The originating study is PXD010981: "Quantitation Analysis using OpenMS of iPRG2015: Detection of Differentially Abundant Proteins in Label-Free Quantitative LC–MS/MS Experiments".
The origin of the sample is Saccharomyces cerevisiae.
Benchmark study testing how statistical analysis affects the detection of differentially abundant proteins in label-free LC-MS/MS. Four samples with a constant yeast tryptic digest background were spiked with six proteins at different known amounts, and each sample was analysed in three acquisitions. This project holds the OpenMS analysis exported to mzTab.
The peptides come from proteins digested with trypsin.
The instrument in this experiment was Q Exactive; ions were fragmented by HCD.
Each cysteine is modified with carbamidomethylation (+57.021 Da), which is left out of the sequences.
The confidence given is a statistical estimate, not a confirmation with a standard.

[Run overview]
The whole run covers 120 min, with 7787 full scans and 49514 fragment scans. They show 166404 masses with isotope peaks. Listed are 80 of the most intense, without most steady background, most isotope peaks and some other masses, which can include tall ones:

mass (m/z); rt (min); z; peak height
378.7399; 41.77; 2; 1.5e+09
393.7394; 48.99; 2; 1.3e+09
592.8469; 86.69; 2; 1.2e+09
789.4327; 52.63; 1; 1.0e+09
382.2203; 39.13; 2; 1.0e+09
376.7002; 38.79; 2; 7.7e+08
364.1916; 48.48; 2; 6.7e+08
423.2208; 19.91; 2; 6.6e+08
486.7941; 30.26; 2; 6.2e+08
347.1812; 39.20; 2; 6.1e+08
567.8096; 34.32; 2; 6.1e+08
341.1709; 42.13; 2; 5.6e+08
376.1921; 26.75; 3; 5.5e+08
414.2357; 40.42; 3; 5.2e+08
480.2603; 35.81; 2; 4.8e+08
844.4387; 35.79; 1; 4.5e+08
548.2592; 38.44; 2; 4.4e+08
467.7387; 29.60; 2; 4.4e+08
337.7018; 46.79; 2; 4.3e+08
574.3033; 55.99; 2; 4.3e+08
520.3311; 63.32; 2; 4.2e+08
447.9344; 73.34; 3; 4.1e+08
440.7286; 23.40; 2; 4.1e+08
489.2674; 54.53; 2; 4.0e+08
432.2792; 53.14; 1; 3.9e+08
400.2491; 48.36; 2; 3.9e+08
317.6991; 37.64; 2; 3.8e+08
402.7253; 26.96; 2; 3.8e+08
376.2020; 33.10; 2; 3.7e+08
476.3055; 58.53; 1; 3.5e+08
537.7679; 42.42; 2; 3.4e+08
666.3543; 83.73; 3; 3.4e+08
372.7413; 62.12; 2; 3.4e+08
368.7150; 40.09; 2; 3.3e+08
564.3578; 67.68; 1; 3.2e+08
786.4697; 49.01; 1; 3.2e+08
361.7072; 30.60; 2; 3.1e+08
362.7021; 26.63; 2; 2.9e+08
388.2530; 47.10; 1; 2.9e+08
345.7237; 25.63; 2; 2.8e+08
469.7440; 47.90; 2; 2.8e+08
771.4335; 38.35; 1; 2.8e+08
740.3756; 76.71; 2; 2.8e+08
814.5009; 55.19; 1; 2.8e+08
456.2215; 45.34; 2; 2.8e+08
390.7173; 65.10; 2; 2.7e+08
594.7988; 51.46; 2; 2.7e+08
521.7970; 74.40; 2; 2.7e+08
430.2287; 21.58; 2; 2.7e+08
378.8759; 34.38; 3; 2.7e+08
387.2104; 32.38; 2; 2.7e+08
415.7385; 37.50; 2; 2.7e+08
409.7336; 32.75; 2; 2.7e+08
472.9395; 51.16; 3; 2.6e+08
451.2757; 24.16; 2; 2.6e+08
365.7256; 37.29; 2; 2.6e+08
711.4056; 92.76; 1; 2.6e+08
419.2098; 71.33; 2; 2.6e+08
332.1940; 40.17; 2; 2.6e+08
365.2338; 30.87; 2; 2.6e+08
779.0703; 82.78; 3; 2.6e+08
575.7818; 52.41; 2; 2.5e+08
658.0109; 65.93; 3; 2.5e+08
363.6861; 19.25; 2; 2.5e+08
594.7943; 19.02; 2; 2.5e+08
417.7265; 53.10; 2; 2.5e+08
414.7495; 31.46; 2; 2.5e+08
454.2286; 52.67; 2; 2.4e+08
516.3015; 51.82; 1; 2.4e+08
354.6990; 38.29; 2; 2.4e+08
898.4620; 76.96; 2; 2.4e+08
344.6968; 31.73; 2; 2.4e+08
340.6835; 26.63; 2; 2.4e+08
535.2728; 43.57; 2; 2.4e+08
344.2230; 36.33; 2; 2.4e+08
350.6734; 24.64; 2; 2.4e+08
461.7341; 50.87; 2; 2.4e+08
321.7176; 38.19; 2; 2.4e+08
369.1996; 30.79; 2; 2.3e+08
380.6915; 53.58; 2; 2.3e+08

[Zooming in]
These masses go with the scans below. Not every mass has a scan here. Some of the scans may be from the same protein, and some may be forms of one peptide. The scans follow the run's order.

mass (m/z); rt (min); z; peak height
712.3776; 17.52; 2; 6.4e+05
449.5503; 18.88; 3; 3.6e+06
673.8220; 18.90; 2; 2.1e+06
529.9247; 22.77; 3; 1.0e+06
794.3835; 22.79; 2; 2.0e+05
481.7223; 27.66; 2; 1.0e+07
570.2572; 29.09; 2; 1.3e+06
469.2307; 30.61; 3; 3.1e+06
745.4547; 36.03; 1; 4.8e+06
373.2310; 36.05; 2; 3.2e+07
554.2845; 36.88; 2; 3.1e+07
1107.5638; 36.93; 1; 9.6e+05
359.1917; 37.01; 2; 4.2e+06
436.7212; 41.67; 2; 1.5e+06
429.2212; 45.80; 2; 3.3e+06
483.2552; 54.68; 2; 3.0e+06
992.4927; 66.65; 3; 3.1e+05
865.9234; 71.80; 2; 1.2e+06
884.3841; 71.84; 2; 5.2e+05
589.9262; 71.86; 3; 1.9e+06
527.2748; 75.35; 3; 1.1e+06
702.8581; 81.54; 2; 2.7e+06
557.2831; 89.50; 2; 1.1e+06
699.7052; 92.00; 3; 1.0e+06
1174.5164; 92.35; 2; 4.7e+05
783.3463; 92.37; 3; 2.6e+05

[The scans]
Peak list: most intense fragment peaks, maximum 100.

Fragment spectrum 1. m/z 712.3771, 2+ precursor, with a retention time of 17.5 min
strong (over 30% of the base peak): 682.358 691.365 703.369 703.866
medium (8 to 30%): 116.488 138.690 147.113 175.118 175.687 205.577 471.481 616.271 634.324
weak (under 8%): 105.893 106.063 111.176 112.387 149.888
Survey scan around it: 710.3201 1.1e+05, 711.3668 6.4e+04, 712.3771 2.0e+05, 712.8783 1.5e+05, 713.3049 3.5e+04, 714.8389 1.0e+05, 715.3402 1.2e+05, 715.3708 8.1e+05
Candidates, best first: no confident match

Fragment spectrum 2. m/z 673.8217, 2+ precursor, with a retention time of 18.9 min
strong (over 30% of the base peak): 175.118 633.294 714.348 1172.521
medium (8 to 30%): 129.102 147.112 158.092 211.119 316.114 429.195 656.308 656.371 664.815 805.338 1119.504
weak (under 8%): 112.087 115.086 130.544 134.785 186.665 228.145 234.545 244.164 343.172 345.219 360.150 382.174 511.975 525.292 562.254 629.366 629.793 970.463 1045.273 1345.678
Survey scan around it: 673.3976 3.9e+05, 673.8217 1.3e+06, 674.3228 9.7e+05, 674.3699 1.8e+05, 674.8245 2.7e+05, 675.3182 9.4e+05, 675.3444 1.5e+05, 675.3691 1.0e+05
Candidates, best first:
1) ARGGSLGDAGGASDR (0.90)
Protein: Cell division control protein 48 (CDC48, P25694)
Peak identities:
* 112.087 = immonium R-NH3
* 158.092 = y(1)-NH3+
* 175.118 = y(1)+
* 211.119 = b(2)-NH3+
* 228.145 = b(2)+
* 360.150 = y(3)-NH3+
* 562.254 = y(6)+
* 629.793 = y(14)-NH3++
* 633.294 = y(7)+
* 664.815 = parent-H2O++
* 714.348 = b(8)+
* 805.338 = y(9)+
* 970.463 = b(12)+
* 1119.504 = y(13)+
* 1172.521 = b(14)+

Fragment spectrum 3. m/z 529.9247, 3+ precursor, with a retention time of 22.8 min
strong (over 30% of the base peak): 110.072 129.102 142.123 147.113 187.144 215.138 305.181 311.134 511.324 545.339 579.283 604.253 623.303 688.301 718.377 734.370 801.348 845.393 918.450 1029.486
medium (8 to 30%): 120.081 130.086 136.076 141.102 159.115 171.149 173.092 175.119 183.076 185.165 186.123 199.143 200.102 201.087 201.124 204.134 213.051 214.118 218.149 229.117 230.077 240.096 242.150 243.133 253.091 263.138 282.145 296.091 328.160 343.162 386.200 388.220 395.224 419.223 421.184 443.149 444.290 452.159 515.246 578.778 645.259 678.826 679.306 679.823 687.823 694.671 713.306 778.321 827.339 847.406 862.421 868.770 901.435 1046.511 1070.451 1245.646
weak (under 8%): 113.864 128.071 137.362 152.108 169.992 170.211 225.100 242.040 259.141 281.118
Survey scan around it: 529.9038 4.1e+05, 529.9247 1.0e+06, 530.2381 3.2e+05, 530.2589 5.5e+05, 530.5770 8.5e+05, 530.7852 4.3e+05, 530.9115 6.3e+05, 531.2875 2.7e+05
Candidates, best first:
1) GGVEAQQAENEEKAK (0.99)
Protein: Phosphoserine aminotransferase (SER1, P33330)
Peak identities:
* 129.102 = y(1)-H2O+
* 130.086 = y(1)-NH3+
* 147.113 = y(1)+
* 186.123 = a(3)+
* 201.124 = y(2)-NH3+
* 214.118 = b(3)+
* 218.149 = y(2)+
* 328.160 = internal AQQ
* 343.162 = b(4)+
* 515.246 = y(9)-NH3++
* 578.778 = y(10)-H2O++
* 579.283 = y(10)-NH3++
* 623.303 = y(11)++
* 678.826 = y(12)-H2O++
* 679.306 = y(12)-NH3++
* 687.823 = y(12)++
* 718.377 = y(6)+
* 847.406 = y(7)+
* 901.435 = y(8)-NH3+
* 918.450 = y(8)+
* 1029.486 = y(9)-NH3+
* 1046.511 = y(9)+

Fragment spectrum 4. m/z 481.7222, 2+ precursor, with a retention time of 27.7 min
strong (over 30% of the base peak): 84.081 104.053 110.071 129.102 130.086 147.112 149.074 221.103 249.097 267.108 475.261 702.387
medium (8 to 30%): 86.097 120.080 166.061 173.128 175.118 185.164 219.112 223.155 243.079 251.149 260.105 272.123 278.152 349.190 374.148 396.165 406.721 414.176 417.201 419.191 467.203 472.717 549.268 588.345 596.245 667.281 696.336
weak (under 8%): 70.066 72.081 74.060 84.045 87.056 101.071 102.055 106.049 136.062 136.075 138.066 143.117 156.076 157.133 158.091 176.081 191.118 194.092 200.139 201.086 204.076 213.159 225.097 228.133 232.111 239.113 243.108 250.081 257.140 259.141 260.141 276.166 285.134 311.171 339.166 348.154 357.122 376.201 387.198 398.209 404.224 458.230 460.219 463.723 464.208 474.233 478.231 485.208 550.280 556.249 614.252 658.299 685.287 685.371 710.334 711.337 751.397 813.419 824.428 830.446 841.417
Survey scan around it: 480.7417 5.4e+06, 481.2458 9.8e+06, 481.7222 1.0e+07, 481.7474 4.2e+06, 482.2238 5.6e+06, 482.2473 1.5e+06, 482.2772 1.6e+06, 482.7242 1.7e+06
Candidates, best first:
1) EHFAEAMK (0.99)
Protein: Cell division control protein 48 (CDC48, P25694)
Peak identities:
* 84.045 = immonium E-H2O
* 84.081 = immonium K-NH3
* 102.055 = a(1)+
* 104.053 = immonium M
* 110.071 = immonium H
* 120.080 = immonium F
* 129.102 = y(1)-H2O+
* 130.086 = y(1)-NH3+
* 147.112 = y(1)+
* 191.118 = internal FA-CO
* 201.086 = internal AE
* 219.112 = internal FA
* 239.113 = a(2)+
* 243.108 = b(4)++
* 249.097 = b(2)-H2O+
* 257.140 = internal HF-CO
* 260.141 = y(2)-H2O+
* 267.108 = b(2)+
* 272.123 = internal AEA
* 278.152 = y(2)+
* 285.134 = internal HF
* 348.154 = internal FAE
* 349.190 = y(3)+
* 396.165 = b(3)-H2O+
* 414.176 = b(3)+
* 417.201 = y(7)++
* 419.191 = internal FAEA
* 460.219 = y(4)-H2O+
* 467.203 = b(4)-H2O+
* 472.717 = parent-H2O++
* 478.231 = y(4)+
* 485.208 = b(4)+
* 549.268 = y(5)+
* 596.245 = b(5)-H2O+
* 614.252 = b(5)+
* 667.281 = b(6)-H2O+
* 685.287 = b(6)+
* 696.336 = y(6)+

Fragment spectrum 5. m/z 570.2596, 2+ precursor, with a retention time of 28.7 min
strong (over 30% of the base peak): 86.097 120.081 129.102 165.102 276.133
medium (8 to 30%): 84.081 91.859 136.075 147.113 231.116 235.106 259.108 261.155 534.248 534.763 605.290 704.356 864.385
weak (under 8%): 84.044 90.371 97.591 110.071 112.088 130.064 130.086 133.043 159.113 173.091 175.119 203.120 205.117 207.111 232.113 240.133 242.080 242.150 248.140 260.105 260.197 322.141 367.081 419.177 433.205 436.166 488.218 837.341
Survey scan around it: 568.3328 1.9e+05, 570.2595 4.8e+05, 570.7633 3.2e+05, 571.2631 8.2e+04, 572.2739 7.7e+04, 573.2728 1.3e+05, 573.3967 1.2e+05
Candidates, best first:
1) FQCVATGDNK (0.99)
Protein: Chromatin structure-remodeling complex subunit RSC9 (RSC9, Q03124)
Peak identities:
* 84.044 = immonium Q-NH3
* 84.081 = immonium K-NH3
* 120.081 = immonium F
* 129.102 = y(1)-H2O+
* 130.086 = y(1)-NH3+
* 133.043 = immonium C(cam)
* 147.113 = y(1)+
* 173.091 = internal AT
* 232.113 = internal CV-CO
* 248.140 = a(2)+
* 259.108 = b(2)-NH3+
* 260.105 = internal CV
* 261.155 = y(2)+
* 276.133 = b(2)+
* 433.205 = y(4)+
* 436.166 = b(3)+
* 488.218 = y(9)-NH3++
* 534.248 = y(5)+
* 605.290 = y(6)+
* 704.356 = y(7)+
* 864.385 = y(8)+

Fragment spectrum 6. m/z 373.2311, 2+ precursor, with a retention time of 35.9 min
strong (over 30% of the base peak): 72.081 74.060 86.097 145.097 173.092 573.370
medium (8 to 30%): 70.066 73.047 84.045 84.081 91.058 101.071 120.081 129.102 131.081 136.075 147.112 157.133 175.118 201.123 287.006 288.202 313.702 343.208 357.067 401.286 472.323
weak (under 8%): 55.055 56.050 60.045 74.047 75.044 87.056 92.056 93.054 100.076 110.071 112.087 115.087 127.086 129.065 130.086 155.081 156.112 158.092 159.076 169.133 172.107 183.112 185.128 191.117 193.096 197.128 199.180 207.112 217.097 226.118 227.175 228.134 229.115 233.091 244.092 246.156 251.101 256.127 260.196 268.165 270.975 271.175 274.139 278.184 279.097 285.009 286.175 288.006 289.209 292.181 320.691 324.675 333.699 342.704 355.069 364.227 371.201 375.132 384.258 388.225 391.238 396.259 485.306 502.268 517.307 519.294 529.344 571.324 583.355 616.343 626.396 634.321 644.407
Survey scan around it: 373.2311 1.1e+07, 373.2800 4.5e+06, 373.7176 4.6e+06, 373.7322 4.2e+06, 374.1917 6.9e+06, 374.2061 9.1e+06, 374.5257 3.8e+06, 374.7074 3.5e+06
Candidates, best first:
1) TATAILR (0.99)
Protein: Cell division control protein 48 (CDC48, P25694)
Peak identities:
* 74.060 = a(1)+
* 86.097 = immonium L/I
* 112.087 = immonium R-NH3
* 145.097 = a(2)+
* 155.081 = b(2)-H2O+
* 157.133 = internal AI-CO
* 158.092 = y(1)-NH3+
* 173.092 = b(2)+
* 175.118 = y(1)+
* 185.128 = internal AI
* 199.180 = internal IL-CO
* 227.175 = internal IL
* 256.127 = b(3)-H2O+
* 268.165 = internal TAI-H2O
* 271.175 = y(2)-NH3+
* 274.139 = b(3)+
* 278.184 = y(5)-H2O++
* 286.175 = internal TAI
* 288.202 = y(2)+
* 313.702 = y(6)-H2O++
* 364.227 = parent-H2O++
* 384.258 = y(3)-NH3+
* 401.286 = y(3)+
* 472.323 = y(4)+
* 573.370 = y(5)+
* 626.396 = y(6)-H2O+
* 644.407 = y(6)+

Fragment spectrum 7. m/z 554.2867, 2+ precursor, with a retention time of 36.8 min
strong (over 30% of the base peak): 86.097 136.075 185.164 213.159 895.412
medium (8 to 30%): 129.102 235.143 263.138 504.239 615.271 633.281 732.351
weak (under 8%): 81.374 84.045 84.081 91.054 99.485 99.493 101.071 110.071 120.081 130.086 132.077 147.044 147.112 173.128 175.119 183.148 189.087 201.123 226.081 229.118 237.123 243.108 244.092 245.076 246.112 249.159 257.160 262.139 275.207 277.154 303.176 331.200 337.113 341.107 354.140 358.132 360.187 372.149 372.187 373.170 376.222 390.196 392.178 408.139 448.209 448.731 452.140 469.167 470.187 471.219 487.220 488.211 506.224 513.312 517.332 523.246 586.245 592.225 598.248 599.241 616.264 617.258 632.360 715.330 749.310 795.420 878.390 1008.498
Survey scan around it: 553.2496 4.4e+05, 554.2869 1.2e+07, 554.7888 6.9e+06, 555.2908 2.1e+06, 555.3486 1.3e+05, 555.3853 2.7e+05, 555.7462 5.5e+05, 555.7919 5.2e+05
Candidates, best first:
1) VLYVENQDK (0.99)
Protein: ATP-dependent RNA helicase DED1 (DED1, P06634)
Peak identities:
* 84.045 = immonium E-H2O
* 84.081 = immonium K-NH3
* 86.097 = immonium L/I
* 101.071 = immonium Q
* 129.102 = y(1)-H2O+
* 130.086 = y(1)-NH3+
* 136.075 = immonium Y
* 147.112 = y(1)+
* 185.164 = a(2)+
* 201.123 = internal VE-CO
* 213.159 = b(2)+
* 226.081 = internal EN-H2O
* 229.118 = internal VE
* 235.143 = internal YV-CO
* 243.108 = internal NQ
* 244.092 = internal EN
* 249.159 = internal LY-CO
* 262.139 = y(2)+
* 263.138 = internal YV
* 277.154 = internal LY
* 354.140 = internal ENQ-H2O
* 358.132 = internal NQD
* 372.149 = internal ENQ
* 372.187 = y(3)-H2O+
* 373.170 = y(3)-NH3+
* 376.222 = b(3)+
* 390.196 = y(3)+
* 392.178 = internal YVE
* 448.209 = y(7)++
* 471.219 = internal VENQ
* 504.239 = y(4)+
* 506.224 = internal YVEN
* 615.271 = y(5)-H2O+
* 633.281 = y(5)+
* 715.330 = y(6)-NH3+
* 732.351 = y(6)+
* 878.390 = y(7)-NH3+
* 895.412 = y(7)+
* 1008.498 = y(8)+

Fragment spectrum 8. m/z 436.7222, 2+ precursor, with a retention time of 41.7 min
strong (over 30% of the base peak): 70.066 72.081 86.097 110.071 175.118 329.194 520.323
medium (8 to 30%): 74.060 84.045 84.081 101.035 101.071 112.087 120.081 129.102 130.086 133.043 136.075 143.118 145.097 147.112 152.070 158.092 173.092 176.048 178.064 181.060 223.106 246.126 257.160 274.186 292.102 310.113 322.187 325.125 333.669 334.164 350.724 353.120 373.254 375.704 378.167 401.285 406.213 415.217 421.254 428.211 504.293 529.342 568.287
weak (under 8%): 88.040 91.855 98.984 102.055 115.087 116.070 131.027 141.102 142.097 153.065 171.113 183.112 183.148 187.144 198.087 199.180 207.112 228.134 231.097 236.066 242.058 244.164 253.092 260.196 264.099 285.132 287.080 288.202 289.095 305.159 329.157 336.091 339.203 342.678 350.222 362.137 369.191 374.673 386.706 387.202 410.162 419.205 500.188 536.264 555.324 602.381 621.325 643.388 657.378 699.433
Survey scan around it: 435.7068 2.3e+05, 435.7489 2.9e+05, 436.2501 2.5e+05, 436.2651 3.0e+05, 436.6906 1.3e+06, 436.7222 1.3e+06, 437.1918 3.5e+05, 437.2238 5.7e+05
Candidates, best first:
1) [Carbamyl]-GDHFVVR (0.85)
Protein: Cell division control protein 48 (CDC48, P25694)
Peak identities:
* 72.081 = immonium V
* 88.040 = immonium D
* 101.035 = b(1)+
* 110.071 = immonium H
* 112.087 = immonium R-NH3
* 120.081 = immonium F
* 158.092 = y(1)-NH3+
* 175.118 = y(1)+
* 257.160 = y(2)-NH3+
* 274.186 = y(2)+
* 325.125 = a(3)+
* 329.194 = y(5)++
* 353.120 = b(3)+
* 373.254 = y(3)+
* 386.706 = y(6)++
* 428.211 = parent-NH3++
* 500.188 = b(4)+
* 520.323 = y(4)+
* 657.378 = y(5)+

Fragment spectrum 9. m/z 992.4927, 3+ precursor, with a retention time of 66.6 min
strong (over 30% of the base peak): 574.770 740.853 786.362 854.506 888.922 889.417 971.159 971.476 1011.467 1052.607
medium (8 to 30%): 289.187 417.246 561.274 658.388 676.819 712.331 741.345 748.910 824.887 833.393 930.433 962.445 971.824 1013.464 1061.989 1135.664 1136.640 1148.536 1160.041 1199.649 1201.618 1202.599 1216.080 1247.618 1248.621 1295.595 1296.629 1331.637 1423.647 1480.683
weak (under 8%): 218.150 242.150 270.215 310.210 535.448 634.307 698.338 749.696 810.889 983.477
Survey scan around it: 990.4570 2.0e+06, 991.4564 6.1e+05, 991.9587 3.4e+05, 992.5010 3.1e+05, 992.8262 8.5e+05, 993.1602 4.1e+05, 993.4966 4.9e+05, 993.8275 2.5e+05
Candidates, best first:
1) [Acetyl]-SLEREEPQHFGAGPAQM[Oxidation]PTPVLQQAAK (0.99)
Protein: Phosphoserine aminotransferase (SER1, P33330)
Peak identities:
* 218.150 = y(2)+
* 242.150 = internal LQ
* 289.187 = y(3)+
* 310.210 = internal PVL
* 417.246 = y(4)+
* 574.770 = b(9)++
* 658.388 = y(6)+
* 676.819 = b(11)++
* 712.331 = b(12)++
* 740.853 = b(13)++
* 786.362 = b(6)+
* 824.887 = b(15)++
* 854.506 = y(8)+
* 888.922 = b(16)++
* 889.417 = b(16)++ isotope
* 962.445 = b(17)++
* 971.159 = parent-CH4SO+++
* 983.477 = a(8)+
* 1011.467 = b(8)+
* 1052.607 = y(10)+
* 1148.536 = b(9)+
* 1199.649 = y(11)+
* 1216.080 = b(22)++
* 1295.595 = b(10)+
* 1423.647 = b(12)+
* 1480.683 = b(13)+

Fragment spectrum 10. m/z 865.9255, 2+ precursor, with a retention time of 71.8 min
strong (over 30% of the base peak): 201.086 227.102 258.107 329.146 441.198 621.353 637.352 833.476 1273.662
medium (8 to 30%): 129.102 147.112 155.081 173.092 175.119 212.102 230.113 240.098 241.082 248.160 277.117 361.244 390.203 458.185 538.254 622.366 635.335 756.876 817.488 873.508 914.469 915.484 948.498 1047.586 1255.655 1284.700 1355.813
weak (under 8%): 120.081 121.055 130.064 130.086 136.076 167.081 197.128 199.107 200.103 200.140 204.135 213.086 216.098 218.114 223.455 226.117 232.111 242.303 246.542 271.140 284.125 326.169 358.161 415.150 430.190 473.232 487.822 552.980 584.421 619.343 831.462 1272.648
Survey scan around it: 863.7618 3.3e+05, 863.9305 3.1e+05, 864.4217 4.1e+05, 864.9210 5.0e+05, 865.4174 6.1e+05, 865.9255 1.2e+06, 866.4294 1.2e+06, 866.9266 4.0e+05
Candidates, best first:
1) AEQEPEVDPVP[Oxidation]YITK (0.70)
2) AEQEPEVDP[Oxidation]VPYITK (0.05)
The doubt is over which residue is modified.
Protein: Cell division control protein 48 (CDC48, P25694), if the peptide is right
Peak identities (best match):
* 129.102 = y(1)-H2O+
* 130.086 = y(1)-NH3+
* 136.076 = immonium Y
* 147.112 = y(1)+
* 173.092 = a(2)+
* 197.128 = internal PV
* 199.107 = internal EP-CO
* 201.086 = b(2)+
* 213.086 = internal DP
* 227.102 = internal EP
* 230.113 = internal EQ-CO
* 240.098 = internal EQ-H2O
* 248.160 = y(2)+
* 258.107 = internal EQ
* 277.117 = internal P[Oxidation]Y
* 326.169 = internal PEV
* 329.146 = b(3)+
* 361.244 = y(3)+
* 390.203 = internal P[Oxidation]YI
* 430.190 = a(4)+
* 441.198 = internal PEVD
* 458.185 = b(4)+
* 619.343 = y(5)-H2O+
* 637.352 = y(5)+
* 756.876 = y(13)-H2O++
* 833.476 = y(7)+
* 948.498 = y(8)+
* 1255.655 = y(11)-H2O+
* 1273.662 = y(11)+

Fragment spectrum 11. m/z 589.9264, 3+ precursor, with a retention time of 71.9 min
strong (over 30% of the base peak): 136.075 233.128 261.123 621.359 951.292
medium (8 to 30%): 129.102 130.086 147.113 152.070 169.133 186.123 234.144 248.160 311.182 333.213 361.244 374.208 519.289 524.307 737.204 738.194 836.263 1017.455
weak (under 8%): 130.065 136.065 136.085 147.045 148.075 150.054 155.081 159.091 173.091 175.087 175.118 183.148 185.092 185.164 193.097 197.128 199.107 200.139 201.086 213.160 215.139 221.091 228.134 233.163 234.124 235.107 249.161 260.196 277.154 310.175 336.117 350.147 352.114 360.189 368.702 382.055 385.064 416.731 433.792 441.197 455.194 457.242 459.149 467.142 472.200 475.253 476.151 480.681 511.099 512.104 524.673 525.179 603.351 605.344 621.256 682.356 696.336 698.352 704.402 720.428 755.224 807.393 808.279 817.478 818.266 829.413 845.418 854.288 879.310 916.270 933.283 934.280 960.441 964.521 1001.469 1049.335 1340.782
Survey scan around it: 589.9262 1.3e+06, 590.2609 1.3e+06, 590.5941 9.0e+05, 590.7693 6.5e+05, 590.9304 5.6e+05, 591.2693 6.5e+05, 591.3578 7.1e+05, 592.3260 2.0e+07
Candidates, best first:
1) AEQEPEVDPVPYITK plus an iron(III) ion in place of three protons (+52.911 Da), site not determined (0.90)
Protein: Cell division control protein 48 (CDC48, P25694)
Peak identities:
* 129.102 = y(1)-H2O+
* 130.086 = y(1)-NH3+
* 136.075 = immonium Y
* 147.113 = y(1)+
* 169.133 = internal PV-CO
* 197.128 = internal PV
* 215.139 = internal IT
* 233.128 = internal PY-CO
* 248.160 = y(2)+
* 249.161 = internal YI-CO
* 261.123 = internal PY
* 277.154 = internal YI
* 311.182 = y(5)++
* 360.189 = internal VPY
* 361.244 = y(3)+
* 374.208 = internal PYI
* 382.055 = b(3)+
* 441.197 = internal PEVD
* 457.242 = internal PVPY
* 475.253 = internal PYIT
* 511.099 = b(4)+
* 524.307 = y(4)+
* 603.351 = y(5)-H2O+
* 621.359 = y(5)+
* 720.428 = y(6)+
* 817.478 = y(7)+
* 836.263 = b(7)+
* 933.283 = b(8)-H2O+
* 951.292 = b(8)+

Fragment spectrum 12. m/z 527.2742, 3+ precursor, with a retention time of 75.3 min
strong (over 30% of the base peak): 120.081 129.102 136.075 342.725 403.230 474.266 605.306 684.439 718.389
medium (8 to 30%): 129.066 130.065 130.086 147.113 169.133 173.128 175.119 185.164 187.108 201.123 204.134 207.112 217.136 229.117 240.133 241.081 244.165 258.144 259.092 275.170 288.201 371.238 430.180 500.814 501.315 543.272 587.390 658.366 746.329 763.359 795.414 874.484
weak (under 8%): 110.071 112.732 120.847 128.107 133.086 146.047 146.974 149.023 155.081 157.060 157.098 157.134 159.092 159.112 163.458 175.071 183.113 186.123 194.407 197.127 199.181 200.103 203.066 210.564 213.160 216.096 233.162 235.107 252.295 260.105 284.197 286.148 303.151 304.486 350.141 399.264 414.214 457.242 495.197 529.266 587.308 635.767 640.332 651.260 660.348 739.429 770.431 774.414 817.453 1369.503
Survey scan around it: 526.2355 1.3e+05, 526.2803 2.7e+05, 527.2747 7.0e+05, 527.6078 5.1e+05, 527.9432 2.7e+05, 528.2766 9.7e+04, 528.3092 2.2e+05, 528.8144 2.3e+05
Candidates, best first:
1) IDVSQYGVIMAGAQK (0.99)
Protein: Phosphoserine aminotransferase (SER1, P33330)
Peak identities:
* 129.066 = internal AG
* 129.102 = y(1)-H2O+
* 130.086 = y(1)-NH3+
* 136.075 = immonium Y
* 147.113 = y(1)+
* 157.098 = internal GV
* 159.112 = internal VS-CO
* 185.164 = internal VI-CO
* 187.108 = internal VS
* 200.103 = internal AQ
* 201.123 = a(2)+
* 213.160 = internal VI
* 216.096 = internal SQ
* 229.117 = b(2)+
* 258.144 = y(2)-NH3+
* 260.105 = internal MAG
* 275.170 = y(2)+
* 403.230 = y(4)+
* 457.242 = y(5)-NH3+
* 474.266 = y(5)+
* 543.272 = b(5)+
* 605.306 = y(6)+
* 718.389 = y(7)+
* 746.329 = b(7)-NH3+
* 763.359 = b(7)+
* 817.453 = y(8)+
* 874.484 = y(9)+

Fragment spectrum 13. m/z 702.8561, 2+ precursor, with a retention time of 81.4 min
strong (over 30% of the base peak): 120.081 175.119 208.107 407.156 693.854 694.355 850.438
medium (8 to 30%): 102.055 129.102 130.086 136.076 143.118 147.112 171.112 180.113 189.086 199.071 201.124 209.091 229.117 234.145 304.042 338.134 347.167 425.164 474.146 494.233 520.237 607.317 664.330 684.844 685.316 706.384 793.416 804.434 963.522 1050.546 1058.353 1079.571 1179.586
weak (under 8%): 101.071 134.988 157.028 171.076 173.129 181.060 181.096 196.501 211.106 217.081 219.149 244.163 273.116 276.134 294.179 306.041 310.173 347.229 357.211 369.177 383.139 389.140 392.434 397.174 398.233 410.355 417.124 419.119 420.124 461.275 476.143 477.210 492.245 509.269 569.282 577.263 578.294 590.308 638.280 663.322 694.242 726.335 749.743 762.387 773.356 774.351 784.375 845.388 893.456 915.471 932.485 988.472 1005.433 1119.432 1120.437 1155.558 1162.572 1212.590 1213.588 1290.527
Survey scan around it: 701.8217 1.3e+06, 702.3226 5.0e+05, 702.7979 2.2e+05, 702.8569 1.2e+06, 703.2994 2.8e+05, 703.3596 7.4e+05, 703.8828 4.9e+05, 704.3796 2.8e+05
Candidates, best first:
1) QPESLGSVIFGDR (0.99)
Protein: Transmembrane 9 superfamily member 1 (EMP70, P32802) (or a close relative)
Peak identities:
* 101.071 = a(1)+
* 102.055 = immonium E
* 120.081 = immonium F
* 143.118 = internal LG-CO
* 171.112 = internal LG
* 173.129 = internal SL-CO
* 175.119 = y(1)+
* 189.086 = internal ES-CO
* 199.071 = internal ES-H2O
* 201.124 = internal SL
* 208.107 = b(2)-H2O+
* 209.091 = b(2)-NH3+
* 217.081 = internal ES
* 273.116 = y(2)-NH3+
* 338.134 = b(3)-NH3+
* 347.167 = y(3)+
* 357.211 = internal LGSV
* 425.164 = b(4)-NH3+
* 477.210 = y(4)-NH3+
* 494.233 = y(4)+
* 607.317 = y(5)+
* 693.854 = parent-H2O++
* 694.355 = parent-H2O++ isotope
* 706.384 = y(6)+
* 793.416 = y(7)+
* 850.438 = y(8)+
* 963.522 = y(9)+
* 1050.546 = y(10)+
* 1162.572 = y(11)-NH3+
* 1179.586 = y(11)+
* 1212.590 = b(12)-H2O+
* 1213.588 = b(12)-H2O+ isotope

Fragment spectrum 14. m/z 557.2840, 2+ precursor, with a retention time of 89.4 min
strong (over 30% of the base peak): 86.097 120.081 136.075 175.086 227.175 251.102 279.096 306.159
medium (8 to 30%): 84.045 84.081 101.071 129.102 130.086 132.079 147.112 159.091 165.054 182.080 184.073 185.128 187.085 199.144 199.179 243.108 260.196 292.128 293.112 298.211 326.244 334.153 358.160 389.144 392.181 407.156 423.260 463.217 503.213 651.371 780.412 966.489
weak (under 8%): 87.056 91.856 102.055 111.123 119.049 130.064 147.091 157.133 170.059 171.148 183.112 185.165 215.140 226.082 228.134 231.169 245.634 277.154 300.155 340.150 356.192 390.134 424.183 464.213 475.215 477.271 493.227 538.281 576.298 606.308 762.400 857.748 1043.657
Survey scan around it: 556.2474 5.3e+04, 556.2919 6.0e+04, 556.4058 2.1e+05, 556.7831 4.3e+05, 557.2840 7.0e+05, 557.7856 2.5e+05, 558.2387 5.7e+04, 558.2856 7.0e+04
Candidates, best first:
1) FWELDYLK (0.99)
Protein: Probable NADPH:adrenodoxin oxidoreductase, mitochondrial (ARH1, P48360)
Peak identities:
* 84.045 = immonium E-H2O
* 84.081 = immonium K-NH3
* 86.097 = immonium L/I
* 102.055 = immonium E
* 120.081 = immonium F
* 129.102 = y(1)-H2O+
* 130.086 = y(1)-NH3+
* 136.075 = immonium Y
* 147.112 = y(1)+
* 159.091 = immonium W
* 260.196 = y(2)+
* 306.159 = a(2)+
* 334.153 = b(2)+
* 340.150 = internal ELD-H2O
* 358.160 = internal ELD
* 392.181 = internal LDY
* 423.260 = y(3)+
* 538.281 = y(4)+
* 651.371 = y(5)+
* 762.400 = y(6)-H2O+
* 780.412 = y(6)+
* 966.489 = y(7)+

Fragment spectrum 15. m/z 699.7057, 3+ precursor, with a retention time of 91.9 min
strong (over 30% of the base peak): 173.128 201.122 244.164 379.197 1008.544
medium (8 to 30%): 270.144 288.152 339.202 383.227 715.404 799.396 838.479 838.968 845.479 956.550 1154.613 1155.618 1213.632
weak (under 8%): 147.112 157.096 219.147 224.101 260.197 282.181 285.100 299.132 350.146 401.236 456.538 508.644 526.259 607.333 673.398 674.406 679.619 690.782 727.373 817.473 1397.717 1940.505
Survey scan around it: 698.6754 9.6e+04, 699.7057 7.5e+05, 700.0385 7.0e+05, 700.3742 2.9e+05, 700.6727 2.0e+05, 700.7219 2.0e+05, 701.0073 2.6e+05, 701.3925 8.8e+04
Candidates, best first:
1) TVSIVGSGPSGFYTAYHLLK (0.99)
Protein: Probable NADPH:adrenodoxin oxidoreductase, mitochondrial (ARH1, P48360)
Peak identities:
* 147.112 = y(1)+
* 157.096 = internal VG
* 173.128 = a(2)+
* 201.122 = b(2)+
* 260.197 = y(2)+
* 270.144 = b(3)-H2O+
* 288.152 = b(3)+
* 299.132 = internal GSGP
* 383.227 = b(4)-H2O+
* 401.236 = b(4)+
* 673.398 = y(5)+
* 727.373 = y(13)++
* 799.396 = y(15)++
* 845.479 = y(7)+
* 1008.544 = y(8)+
* 1155.618 = y(9)+

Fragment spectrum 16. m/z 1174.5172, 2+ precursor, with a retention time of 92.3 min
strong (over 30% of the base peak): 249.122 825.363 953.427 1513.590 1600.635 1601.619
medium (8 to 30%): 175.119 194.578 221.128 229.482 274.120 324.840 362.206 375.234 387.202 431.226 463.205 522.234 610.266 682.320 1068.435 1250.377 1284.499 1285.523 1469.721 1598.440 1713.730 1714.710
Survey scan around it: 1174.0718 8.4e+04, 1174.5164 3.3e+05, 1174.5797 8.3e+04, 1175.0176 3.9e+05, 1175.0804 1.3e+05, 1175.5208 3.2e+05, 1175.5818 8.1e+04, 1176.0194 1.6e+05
Candidates, best first:
1) TFLCLLSNDTDDGAGSAFCQR (0.99)
Protein: Chromatin structure-remodeling complex subunit RSC9 (RSC9, Q03124)
Peak identities:
* 175.119 = y(1)+
* 221.128 = a(2)+
* 249.122 = b(2)+
* 274.120 = internal LC
* 362.206 = b(3)+
* 387.202 = internal LCL
* 463.205 = y(3)+
* 522.234 = b(4)+
* 610.266 = y(4)+
* 825.363 = y(7)+
* 953.427 = y(9)+
* 1068.435 = y(10)+
* 1513.590 = y(14)+
* 1600.635 = y(15)+
* 1713.730 = y(16)+

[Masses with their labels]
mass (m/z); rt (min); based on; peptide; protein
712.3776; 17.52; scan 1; unknown; -
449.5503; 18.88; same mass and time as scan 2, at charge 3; ARGGSLGDAGGASDR; CDC48
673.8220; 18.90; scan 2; ARGGSLGDAGGASDR; CDC48
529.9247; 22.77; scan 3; GGVEAQQAENEEKAK; SER1
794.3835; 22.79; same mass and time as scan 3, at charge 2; GGVEAQQAENEEKAK; SER1
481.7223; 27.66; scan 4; EHFAEAMK; CDC48
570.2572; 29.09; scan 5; FQCVATGDNK; RSC9
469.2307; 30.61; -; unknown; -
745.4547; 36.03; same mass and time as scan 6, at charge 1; TATAILR; CDC48
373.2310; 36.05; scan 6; TATAILR; CDC48
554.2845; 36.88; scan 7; VLYVENQDK; DED1
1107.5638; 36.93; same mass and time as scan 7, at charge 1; VLYVENQDK; DED1
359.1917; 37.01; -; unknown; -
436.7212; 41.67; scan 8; [Carbamyl]-GDHFVVR; CDC48
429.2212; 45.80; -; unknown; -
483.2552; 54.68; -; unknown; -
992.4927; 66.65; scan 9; [Acetyl]-SLEREEPQHFGAGPAQM[Oxidation]PTPVLQQAAK; SER1
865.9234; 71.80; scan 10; AEQEPEVDPVP[Oxidation]YITK (uncertain); CDC48, if the peptide is right
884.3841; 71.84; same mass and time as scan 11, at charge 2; AEQEPEVDPVPYITK plus an iron(III) ion in place of three protons (+52.911 Da), site not determined; CDC48
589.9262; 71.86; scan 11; AEQEPEVDPVPYITK, carrying an iron(III) ion in place of three protons (+52.911 Da) at an undetermined site; CDC48
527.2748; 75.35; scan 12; IDVSQYGVIMAGAQK; SER1
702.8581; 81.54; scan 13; QPESLGSVIFGDR; EMP70 (or a close relative)
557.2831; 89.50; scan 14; FWELDYLK; ARH1
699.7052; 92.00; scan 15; TVSIVGSGPSGFYTAYHLLK; ARH1
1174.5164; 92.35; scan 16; TFLCLLSNDTDDGAGSAFCQR; RSC9
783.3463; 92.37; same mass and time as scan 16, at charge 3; TFLCLLSNDTDDGAGSAFCQR; RSC9

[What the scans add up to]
- Scans 2, 4, 6, 8 and 11: 5 peptides of Cell division control protein 48 (CDC48, P25694). These scans cover residues 22-28, 159-165, 595-609 and 741-763 of its 835 residues. Scan 10 may belong here too.
- Scans 3, 9 and 12: 3 peptides of Phosphoserine aminotransferase (SER1, P33330). These scans cover residues 2-28, 204-218 and 292-306 of its 395 residues.
- Scans 5 and 16: 2 peptides of Chromatin structure-remodeling complex subunit RSC9 (RSC9, Q03124). These scans cover residues 195-204 and 532-552 of its 581 residues.
- Scans 14 and 15: 2 peptides of Probable NADPH:adrenodoxin oxidoreductase, mitochondrial (ARH1, P48360). These scans cover residues 17-36 and 305-312 of its 493 residues.